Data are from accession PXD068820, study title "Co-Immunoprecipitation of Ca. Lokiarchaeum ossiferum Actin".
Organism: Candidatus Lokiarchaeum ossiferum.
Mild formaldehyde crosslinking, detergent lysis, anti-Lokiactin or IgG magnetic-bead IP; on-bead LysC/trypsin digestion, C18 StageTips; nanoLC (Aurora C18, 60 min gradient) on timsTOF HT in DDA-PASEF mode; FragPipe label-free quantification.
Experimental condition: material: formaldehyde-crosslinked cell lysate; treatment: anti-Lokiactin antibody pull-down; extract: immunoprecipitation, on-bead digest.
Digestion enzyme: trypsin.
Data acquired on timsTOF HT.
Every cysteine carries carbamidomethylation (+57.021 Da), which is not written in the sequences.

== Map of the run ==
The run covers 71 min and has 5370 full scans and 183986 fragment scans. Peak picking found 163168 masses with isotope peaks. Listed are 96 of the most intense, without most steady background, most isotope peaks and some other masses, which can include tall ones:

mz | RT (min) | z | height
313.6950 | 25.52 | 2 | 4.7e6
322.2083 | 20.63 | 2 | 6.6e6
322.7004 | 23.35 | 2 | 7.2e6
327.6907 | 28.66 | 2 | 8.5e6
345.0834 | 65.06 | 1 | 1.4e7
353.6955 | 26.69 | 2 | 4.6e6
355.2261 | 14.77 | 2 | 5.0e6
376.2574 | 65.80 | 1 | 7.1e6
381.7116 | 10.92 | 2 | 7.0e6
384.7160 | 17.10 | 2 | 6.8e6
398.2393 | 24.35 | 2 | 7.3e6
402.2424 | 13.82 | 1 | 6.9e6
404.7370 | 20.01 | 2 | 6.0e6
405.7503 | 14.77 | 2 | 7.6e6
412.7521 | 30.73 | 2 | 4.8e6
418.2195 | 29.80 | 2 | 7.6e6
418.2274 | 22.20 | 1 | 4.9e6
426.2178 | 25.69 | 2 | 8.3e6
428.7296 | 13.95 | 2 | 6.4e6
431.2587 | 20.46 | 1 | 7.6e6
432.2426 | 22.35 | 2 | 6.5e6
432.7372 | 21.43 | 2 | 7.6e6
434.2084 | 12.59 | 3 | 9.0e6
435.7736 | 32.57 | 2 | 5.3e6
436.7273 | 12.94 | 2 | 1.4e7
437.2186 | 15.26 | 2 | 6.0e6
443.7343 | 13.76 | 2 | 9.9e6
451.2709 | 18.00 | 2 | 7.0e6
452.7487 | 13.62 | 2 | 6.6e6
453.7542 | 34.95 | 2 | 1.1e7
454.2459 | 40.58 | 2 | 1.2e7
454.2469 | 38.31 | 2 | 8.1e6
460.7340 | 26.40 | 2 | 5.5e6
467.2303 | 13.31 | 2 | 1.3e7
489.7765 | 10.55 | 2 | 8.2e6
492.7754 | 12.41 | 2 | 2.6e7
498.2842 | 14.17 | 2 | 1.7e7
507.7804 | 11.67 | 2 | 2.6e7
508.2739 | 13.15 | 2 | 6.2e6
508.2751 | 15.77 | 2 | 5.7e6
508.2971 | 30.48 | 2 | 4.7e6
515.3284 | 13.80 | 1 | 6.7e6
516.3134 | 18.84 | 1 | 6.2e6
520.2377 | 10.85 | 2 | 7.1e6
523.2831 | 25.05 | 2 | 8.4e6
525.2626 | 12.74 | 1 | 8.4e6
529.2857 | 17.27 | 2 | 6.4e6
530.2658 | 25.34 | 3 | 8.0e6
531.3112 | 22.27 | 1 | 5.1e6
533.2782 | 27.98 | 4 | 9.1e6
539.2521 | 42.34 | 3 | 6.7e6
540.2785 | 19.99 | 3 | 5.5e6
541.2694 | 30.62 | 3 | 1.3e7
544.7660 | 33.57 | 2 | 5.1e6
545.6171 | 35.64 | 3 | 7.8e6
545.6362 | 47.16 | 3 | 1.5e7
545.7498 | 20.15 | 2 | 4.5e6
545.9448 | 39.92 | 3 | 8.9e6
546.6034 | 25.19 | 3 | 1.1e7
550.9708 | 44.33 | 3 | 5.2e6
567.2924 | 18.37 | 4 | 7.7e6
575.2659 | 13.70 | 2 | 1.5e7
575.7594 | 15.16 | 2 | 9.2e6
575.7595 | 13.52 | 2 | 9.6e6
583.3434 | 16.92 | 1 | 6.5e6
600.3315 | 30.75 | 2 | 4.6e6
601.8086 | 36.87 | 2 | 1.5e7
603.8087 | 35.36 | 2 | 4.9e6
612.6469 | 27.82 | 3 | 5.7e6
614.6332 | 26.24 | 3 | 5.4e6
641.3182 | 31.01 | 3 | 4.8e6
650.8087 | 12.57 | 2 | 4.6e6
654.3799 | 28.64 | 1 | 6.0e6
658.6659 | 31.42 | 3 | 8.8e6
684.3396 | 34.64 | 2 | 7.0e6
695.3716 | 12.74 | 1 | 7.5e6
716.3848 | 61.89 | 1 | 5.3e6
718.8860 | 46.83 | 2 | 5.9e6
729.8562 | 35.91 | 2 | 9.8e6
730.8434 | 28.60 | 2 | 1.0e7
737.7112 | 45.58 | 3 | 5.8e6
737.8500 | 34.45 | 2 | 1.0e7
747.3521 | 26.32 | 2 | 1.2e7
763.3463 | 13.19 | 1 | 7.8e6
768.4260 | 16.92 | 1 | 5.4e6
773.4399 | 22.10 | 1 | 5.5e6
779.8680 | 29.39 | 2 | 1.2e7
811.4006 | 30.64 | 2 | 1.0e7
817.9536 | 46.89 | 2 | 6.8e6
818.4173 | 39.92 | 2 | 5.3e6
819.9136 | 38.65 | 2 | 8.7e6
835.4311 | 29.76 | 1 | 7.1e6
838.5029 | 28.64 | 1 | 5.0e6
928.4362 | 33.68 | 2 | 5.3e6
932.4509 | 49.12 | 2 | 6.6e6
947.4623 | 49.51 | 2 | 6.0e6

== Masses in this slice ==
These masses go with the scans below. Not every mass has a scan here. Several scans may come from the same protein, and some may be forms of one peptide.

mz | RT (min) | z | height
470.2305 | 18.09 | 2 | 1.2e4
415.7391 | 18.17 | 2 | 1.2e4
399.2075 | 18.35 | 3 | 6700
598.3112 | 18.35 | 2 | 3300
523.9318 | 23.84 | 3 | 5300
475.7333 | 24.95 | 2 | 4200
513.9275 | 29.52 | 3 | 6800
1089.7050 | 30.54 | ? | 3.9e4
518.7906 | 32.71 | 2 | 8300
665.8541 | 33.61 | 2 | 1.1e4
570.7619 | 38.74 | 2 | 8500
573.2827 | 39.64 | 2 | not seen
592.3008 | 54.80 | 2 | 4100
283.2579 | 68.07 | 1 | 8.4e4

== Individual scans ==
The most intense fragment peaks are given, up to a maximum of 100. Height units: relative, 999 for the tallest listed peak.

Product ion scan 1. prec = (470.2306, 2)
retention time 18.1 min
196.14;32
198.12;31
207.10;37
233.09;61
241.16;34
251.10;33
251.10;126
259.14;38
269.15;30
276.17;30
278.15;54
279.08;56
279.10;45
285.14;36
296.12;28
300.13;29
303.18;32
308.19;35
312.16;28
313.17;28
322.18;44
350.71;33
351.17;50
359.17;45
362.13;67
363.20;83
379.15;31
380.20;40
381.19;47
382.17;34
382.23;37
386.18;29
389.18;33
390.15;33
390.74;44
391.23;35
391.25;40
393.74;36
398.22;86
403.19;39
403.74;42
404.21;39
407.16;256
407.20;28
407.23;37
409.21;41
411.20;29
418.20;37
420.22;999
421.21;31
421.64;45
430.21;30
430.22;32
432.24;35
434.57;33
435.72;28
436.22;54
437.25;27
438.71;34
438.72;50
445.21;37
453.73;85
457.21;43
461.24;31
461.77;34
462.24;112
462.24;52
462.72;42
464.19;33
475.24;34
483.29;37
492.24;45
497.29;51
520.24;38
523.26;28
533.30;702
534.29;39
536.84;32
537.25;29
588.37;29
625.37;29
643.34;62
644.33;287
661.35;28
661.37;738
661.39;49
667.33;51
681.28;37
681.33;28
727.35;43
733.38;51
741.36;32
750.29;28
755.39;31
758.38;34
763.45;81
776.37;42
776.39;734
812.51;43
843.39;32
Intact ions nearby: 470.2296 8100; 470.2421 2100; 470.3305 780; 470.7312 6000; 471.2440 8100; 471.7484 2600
Fragment assignments:
276.17,y2
363.20,y3
420.22,y4
533.30,y5
661.37,y6
776.39,y7
279.10,b2
407.16,b3
520.24,b4
259.14,y2-NH3
403.19,y4-NH3
643.34,y6-H2O
644.33,y6-NH3
322.18,y6-H2O^2
758.38,y7-H2O
251.10,a2
492.24,a4
Match: YDQIGSTR 0.99
From: MalT-like TPR region domain-containing protein (NEF87_001244, A0ABY6HQV6)

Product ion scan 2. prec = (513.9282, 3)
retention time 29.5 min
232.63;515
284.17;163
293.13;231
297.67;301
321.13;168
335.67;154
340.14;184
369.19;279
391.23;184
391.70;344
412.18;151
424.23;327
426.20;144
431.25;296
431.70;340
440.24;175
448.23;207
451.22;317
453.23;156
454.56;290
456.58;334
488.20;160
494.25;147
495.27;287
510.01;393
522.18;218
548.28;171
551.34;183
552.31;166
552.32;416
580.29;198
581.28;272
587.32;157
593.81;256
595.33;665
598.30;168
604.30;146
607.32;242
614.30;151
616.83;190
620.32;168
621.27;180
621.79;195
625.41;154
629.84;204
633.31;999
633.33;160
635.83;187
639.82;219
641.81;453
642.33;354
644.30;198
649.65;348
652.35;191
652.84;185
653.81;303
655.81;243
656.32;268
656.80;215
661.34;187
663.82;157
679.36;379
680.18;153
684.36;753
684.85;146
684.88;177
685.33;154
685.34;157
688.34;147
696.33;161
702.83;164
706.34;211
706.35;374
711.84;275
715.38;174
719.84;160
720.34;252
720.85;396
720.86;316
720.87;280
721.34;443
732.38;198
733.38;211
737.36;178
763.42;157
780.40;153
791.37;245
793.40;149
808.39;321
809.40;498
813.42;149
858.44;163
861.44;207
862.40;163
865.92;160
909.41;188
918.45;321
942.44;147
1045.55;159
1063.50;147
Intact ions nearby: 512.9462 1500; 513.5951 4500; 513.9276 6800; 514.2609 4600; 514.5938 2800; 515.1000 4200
Fragment assignments:
284.17,y2
633.31,y4
732.38,y5
861.44,y6
918.45,y7
641.81,y10^2
685.33,y11^2
720.86,y12^2
679.36,b7
808.39,b8
453.23,y3-NH3
711.84,y12-H2O^2
661.34,b7-H2O
791.37,b8-NH3
780.40,a8
Match: VASHNIGEVYWHK 0.99
From: MalT-like TPR region domain-containing protein (NEF87_001244, A0ABY6HQV6)

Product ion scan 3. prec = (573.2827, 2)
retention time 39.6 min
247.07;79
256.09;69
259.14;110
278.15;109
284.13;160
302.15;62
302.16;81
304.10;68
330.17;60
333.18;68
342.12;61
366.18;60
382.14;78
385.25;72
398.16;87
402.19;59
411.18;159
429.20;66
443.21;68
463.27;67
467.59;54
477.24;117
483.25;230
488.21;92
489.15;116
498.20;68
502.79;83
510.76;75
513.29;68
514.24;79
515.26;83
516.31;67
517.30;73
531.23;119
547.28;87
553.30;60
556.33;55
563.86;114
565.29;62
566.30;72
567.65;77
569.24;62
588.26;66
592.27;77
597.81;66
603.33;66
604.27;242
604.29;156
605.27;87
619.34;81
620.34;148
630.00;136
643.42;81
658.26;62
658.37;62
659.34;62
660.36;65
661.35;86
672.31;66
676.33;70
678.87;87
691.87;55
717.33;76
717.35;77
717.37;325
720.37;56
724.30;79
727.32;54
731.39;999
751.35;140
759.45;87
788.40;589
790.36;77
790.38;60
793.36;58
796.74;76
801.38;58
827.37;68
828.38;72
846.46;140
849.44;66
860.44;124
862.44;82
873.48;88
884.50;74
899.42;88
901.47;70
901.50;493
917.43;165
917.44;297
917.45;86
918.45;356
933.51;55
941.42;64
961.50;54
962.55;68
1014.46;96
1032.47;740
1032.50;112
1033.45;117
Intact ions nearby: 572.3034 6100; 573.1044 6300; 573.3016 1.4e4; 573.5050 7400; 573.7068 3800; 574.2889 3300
Fragment assignments:
278.15,y2
604.27,y4
717.37,y5
788.40,y6
917.44,y7
1032.47,y8
429.20,b4
899.42,y7-H2O
1014.46,y8-H2O
411.18,b4-H2O
330.17,a3
Match: LDEALYYMK 0.99
From: MalT-like TPR region domain-containing protein (NEF87_001244, A0ABY6HQV6)

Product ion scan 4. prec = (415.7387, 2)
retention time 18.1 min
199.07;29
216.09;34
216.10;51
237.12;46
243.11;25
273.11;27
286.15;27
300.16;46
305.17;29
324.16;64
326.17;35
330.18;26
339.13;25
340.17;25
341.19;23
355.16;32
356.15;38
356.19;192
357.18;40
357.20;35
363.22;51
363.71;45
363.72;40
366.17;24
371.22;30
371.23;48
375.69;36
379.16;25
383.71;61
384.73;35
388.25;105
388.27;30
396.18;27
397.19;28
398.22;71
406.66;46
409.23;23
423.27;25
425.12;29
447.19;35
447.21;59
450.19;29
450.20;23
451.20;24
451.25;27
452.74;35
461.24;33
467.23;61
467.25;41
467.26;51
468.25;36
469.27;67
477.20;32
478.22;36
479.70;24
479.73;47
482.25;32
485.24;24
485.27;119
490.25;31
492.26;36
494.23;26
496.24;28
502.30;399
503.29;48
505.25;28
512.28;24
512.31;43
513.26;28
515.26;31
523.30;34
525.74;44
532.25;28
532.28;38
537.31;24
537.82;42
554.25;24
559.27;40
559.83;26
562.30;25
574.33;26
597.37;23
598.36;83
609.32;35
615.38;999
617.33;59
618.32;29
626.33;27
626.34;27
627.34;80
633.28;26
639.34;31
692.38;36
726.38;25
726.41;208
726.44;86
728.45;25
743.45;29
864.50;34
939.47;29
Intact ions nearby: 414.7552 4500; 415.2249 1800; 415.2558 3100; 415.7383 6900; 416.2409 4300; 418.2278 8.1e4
Fragment assignments:
388.25,y3
502.30,y4
615.38,y5
216.10,b2
371.23,y3-NH3
485.27,y4-NH3
598.36,y5-NH3
726.41,y6-NH3
363.71,y6-NH3^2
554.25,b5-NH3
356.19,QIN internal
469.27,INQI internal
Match: SQINQIK 0.98
From: MalT-like TPR region domain-containing protein (NEF87_001244, A0ABY6HQV6)

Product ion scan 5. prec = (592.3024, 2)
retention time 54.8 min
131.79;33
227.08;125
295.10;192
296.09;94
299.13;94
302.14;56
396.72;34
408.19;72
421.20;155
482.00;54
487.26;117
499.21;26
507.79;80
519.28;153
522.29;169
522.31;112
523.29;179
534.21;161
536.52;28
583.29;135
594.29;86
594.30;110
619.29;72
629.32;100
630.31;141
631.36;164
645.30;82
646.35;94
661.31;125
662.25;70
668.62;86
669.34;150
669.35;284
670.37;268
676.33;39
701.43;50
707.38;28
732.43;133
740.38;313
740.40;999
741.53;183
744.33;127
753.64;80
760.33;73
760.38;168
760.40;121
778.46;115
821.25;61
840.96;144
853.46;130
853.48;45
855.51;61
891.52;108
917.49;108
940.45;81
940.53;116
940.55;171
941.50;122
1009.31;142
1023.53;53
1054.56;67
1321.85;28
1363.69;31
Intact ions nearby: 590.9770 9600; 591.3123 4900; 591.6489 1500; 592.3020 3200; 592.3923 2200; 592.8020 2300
Fragment assignments:
522.29,y4
669.35,y5
740.40,y6
853.48,y7
940.53,y8
1054.56,y9
519.28,y9-NH3^2
583.29,p-H2O^2
Match: ENSLAFDIFK 0.99
From: MalT-like TPR region domain-containing protein (NEF87_001244, A0ABY6HQV6)

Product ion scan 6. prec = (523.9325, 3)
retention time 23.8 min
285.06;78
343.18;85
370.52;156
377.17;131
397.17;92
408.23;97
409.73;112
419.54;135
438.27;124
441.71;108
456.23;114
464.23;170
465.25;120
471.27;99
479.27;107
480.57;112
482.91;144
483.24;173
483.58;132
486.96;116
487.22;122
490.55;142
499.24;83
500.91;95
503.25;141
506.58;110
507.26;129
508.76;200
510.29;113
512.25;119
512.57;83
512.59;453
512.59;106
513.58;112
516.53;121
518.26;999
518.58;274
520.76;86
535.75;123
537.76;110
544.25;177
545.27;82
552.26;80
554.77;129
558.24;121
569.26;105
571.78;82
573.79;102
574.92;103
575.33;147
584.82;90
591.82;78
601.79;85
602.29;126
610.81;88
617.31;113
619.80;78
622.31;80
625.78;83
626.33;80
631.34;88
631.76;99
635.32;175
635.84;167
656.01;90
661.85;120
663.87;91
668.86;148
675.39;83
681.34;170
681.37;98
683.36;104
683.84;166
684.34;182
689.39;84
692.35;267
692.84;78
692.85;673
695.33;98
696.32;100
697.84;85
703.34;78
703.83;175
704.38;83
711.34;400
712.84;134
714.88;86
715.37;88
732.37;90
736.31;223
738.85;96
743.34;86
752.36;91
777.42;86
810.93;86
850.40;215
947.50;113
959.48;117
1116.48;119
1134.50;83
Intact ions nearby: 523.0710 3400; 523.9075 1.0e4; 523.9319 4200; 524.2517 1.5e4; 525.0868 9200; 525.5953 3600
Fragment assignments:
438.27,y3
575.33,y4
704.38,y5
591.82,y9^2
635.32,y10^2
692.35,y11^2
377.17,b6^2
465.25,y7-NH3^2
626.33,y10-H2O^2
683.36,y11-H2O^2
683.84,y11-NH3^2
736.31,b6-NH3
558.24,b9-NH3^2
703.34,b11-H2O^2
703.83,b11-NH3^2
518.26,p-NH3^3
684.34,y11-NH3^2 13C
Match: WNSHVEIEHYKK 0.80
From: MalT-like TPR region domain-containing protein (NEF87_001244, A0ABY6HQV6), if the peptide is right

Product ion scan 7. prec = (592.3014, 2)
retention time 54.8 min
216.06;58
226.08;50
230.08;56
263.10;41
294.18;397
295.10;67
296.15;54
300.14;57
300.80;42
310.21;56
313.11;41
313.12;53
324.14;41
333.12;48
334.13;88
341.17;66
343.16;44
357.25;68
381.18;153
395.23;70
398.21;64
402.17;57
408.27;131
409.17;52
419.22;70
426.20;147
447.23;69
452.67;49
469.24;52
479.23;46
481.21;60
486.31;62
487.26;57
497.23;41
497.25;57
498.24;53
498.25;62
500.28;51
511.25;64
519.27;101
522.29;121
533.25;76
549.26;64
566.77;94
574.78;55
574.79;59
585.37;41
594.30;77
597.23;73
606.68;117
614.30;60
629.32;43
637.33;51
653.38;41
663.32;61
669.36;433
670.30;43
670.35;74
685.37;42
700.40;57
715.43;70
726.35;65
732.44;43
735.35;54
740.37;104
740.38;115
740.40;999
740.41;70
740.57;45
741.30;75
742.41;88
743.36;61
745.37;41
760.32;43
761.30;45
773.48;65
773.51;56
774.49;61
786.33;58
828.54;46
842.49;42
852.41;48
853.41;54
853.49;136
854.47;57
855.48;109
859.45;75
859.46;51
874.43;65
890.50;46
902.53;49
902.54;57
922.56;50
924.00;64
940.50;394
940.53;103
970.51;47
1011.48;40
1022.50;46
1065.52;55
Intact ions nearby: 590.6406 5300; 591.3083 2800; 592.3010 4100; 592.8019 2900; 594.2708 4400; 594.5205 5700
The same precursor as scan 5 and at about the same time. The peaks in common include that scan's y4, y5, y6 and y7.
Fragment assignments:
294.18,y2
522.29,y4
669.36,y5
740.40,y6
853.49,y7
519.27,y9-NH3^2
226.08,b2-H2O
313.11,b3-H2O
426.20,b4-H2O
760.32,b7-NH3
447.23,LAFD internal
Match: ENSLAFDIFK 0.99
From: MalT-like TPR region domain-containing protein (NEF87_001244, A0ABY6HQV6)

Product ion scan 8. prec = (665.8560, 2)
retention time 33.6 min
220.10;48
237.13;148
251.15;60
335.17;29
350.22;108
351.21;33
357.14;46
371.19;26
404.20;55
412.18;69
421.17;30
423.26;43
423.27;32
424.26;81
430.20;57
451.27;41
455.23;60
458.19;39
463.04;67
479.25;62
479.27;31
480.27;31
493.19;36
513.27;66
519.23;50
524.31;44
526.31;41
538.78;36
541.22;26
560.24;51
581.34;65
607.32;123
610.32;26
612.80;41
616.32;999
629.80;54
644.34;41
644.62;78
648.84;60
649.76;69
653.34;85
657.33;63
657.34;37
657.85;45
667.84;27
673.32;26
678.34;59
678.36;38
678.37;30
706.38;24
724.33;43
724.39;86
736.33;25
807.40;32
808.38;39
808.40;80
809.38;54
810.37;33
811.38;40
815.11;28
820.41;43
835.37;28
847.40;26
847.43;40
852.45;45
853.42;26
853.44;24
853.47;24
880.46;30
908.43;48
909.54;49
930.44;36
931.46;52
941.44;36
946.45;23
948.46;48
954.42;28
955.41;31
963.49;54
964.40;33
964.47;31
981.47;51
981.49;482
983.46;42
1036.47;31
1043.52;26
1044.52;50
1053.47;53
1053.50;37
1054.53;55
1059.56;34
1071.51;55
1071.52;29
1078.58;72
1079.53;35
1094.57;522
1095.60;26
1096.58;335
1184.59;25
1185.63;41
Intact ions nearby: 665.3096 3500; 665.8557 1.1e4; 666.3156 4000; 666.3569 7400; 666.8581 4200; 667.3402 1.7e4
Fragment assignments:
423.26,y3
524.31,y4
653.34,y5
724.39,y6
852.45,y7
981.49,y8
1094.57,y9
616.32,y10^2
237.13,b2
350.22,b3
479.27,b4
607.32,b5
678.36,b6
807.40,b7
404.20,b7^2
908.43,b8
1071.51,b9
1184.59,b10
706.38,y6-H2O
963.49,y8-H2O
964.47,y8-NH3
538.78,y9-H2O^2
1053.50,b9-H2O
451.27,a4
1043.52,a9
657.34,p-NH3^2
251.15,HL internal
371.19,LEQ internal
430.20,QAET internal
458.19,EQAE internal
Match: VHLEQAETYLK 0.99
From: MalT-like TPR region domain-containing protein (NEF87_001244, A0ABY6HQV6)

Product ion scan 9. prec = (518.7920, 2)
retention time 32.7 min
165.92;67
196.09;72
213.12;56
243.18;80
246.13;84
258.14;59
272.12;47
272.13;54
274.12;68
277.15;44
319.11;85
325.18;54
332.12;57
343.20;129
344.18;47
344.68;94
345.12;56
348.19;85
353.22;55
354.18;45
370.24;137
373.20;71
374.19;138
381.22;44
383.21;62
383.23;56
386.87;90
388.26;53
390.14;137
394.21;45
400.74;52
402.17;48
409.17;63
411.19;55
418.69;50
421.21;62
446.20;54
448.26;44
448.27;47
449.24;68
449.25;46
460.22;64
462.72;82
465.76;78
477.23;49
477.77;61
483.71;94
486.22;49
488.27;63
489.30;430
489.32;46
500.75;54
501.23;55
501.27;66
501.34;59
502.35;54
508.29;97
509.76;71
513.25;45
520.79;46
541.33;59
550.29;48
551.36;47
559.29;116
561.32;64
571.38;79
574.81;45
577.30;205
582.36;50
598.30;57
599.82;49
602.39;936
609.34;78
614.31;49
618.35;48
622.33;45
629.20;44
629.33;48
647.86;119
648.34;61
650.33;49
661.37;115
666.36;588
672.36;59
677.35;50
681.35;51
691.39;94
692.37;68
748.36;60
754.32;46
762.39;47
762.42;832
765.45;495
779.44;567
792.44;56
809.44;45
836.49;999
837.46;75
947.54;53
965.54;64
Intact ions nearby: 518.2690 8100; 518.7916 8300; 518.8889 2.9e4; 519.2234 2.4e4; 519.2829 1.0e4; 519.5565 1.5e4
Fragment assignments:
388.26,y3
489.30,y4
602.39,y5
765.45,y6
383.23,y6^2
836.49,y7
965.54,y8
272.12,b3
370.24,y3-H2O
343.20,LTQ internal
348.19,AYL internal
449.24,AYLT internal
477.23,EAYL internal
Match: AEAYLTQIK 0.99
From: MalT-like TPR region domain-containing protein (NEF87_001244, A0ABY6HQV6)

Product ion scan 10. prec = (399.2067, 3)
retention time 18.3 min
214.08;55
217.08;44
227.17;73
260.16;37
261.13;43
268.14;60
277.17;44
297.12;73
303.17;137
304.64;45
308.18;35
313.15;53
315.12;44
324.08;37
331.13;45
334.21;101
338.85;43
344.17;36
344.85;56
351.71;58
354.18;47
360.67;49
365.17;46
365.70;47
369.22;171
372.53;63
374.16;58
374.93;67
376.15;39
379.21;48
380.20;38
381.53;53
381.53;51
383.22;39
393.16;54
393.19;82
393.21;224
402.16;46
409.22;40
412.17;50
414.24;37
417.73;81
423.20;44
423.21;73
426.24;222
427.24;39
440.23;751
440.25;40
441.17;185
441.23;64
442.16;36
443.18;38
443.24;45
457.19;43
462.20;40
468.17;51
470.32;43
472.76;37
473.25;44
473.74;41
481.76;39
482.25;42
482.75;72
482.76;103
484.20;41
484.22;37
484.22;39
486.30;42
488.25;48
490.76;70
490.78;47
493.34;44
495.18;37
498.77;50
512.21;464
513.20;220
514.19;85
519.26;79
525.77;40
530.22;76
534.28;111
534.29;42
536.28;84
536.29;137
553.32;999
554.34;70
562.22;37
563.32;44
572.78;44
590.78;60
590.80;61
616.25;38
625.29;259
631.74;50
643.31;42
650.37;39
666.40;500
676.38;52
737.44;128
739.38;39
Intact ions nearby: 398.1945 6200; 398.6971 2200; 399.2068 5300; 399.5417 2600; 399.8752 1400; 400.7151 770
Fragment assignments:
303.17,y2
440.23,y3
553.32,y4
277.17,y4^2
666.40,y5
737.44,y6
369.22,y6^2
426.24,y7^2
490.76,y8^2
534.28,y9^2
530.22,b5
643.31,b6
423.21,y3-NH3
536.29,y4-NH3
417.73,y7-NH3^2
481.76,y8-H2O^2
482.25,y8-NH3^2
525.77,y9-NH3^2
441.17,b4-H2O
442.16,b4-NH3
512.21,b5-H2O
513.20,b5-NH3
625.29,b6-H2O
393.21,p-H2O^3
331.13,SEN internal
379.21,IHQ internal
402.16,SENA internal
Match: QSENAIIHQR 0.99
From: MalT-like TPR region domain-containing protein (NEF87_001244, A0ABY6HQV6)

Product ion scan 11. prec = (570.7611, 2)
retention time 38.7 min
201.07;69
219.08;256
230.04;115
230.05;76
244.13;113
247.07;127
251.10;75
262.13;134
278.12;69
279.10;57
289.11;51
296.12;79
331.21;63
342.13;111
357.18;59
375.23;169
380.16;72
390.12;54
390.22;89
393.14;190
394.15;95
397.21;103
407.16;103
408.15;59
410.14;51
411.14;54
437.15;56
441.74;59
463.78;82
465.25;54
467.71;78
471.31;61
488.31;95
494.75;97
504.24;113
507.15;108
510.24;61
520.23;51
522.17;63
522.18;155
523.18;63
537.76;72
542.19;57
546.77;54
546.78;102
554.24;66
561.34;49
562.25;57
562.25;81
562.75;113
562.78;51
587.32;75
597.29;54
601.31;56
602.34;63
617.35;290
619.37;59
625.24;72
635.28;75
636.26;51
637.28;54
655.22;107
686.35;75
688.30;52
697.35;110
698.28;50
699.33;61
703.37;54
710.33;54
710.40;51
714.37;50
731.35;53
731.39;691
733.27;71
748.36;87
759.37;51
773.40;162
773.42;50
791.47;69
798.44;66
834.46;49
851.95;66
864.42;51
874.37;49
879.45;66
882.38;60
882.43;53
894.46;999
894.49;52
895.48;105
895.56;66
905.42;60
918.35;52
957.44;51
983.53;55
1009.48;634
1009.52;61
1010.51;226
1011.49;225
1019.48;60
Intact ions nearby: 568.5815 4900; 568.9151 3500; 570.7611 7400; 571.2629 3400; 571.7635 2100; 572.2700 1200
Fragment assignments:
262.13,y2
375.23,y3
488.31,y4
617.35,y5
731.39,y6
894.46,y7
1009.48,y8
247.07,b2
410.14,b3
244.13,y2-H2O
714.37,y6-NH3
507.15,b4-NH3
219.08,a2
562.25,p-NH3^2
357.18,NEI internal
393.14,DYN internal
407.16,YNE internal
522.18,DYNE internal
Match: MDYNEILDK 0.99
From: MalT-like TPR region domain-containing protein (NEF87_001244, A0ABY6HQV6)

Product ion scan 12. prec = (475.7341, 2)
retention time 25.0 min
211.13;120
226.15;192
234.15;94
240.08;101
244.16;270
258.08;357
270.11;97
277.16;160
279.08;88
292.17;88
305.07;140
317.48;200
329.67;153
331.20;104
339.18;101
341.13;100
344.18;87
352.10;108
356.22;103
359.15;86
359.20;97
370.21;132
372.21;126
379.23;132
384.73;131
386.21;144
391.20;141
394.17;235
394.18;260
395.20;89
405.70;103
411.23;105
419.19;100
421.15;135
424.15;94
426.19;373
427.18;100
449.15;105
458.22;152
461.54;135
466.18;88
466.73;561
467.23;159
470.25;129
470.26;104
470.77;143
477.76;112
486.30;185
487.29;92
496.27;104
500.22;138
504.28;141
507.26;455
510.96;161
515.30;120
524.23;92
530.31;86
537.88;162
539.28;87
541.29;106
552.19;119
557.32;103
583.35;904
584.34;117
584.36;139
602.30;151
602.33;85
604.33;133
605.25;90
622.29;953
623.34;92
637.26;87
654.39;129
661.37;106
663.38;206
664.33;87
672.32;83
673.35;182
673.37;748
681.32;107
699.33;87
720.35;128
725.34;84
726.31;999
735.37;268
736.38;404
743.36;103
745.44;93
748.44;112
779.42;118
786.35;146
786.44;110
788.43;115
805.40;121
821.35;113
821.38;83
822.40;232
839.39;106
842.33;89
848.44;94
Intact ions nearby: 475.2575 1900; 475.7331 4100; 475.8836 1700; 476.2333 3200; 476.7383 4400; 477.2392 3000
Fragment assignments:
234.15,y2
394.17,y3
507.26,y4
622.29,y5
735.37,y6
822.40,y7
427.18,b4-NH3
539.28,b5-H2O
699.33,b6-H2O
786.35,b7-H2O
466.73,p-H2O^2
467.23,p-NH3^2
Match: QSLDLCSK 0.95
From: MalT-like TPR region domain-containing protein (NEF87_001244, A0ABY6HQV6)

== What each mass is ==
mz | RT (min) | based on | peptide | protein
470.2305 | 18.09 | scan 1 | YDQIGSTR | MalT-like TPR region domain-containing protein (A0ABY6HQV6)
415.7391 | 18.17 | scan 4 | SQINQIK | MalT-like TPR region domain-containing protein (A0ABY6HQV6)
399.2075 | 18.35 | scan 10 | QSENAIIHQR | MalT-like TPR region domain-containing protein (A0ABY6HQV6)
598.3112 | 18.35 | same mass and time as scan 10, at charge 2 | QSENAIIHQR | MalT-like TPR region domain-containing protein (A0ABY6HQV6)
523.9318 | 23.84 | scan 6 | WNSHVEIEHYKK (uncertain) | MalT-like TPR region domain-containing protein (A0ABY6HQV6), if the peptide is right
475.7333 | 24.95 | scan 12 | QSLDLCSK | MalT-like TPR region domain-containing protein (A0ABY6HQV6)
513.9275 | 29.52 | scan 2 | VASHNIGEVYWHK | MalT-like TPR region domain-containing protein (A0ABY6HQV6)
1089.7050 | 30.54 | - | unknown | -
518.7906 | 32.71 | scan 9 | AEAYLTQIK | MalT-like TPR region domain-containing protein (A0ABY6HQV6)
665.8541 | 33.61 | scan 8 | VHLEQAETYLK | MalT-like TPR region domain-containing protein (A0ABY6HQV6)
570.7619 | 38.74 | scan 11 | MDYNEILDK | MalT-like TPR region domain-containing protein (A0ABY6HQV6)
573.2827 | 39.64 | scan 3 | LDEALYYMK | MalT-like TPR region domain-containing protein (A0ABY6HQV6)
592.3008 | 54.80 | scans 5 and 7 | ENSLAFDIFK | MalT-like TPR region domain-containing protein (A0ABY6HQV6)
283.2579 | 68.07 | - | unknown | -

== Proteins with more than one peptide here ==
- Scans 1, 2, 3, 4, 5, 7, 8, 9, 10, 11 and 12: 10 peptides of MalT-like TPR region domain-containing protein (NEF87_001244, A0ABY6HQV6). These scans cover residues 1-9, 194-201, 220-228, 245-257, 269-276, 303-311, 316-325, 341-351, 482-488 and 534-543 of its 640 residues. Scan 6 may belong here too.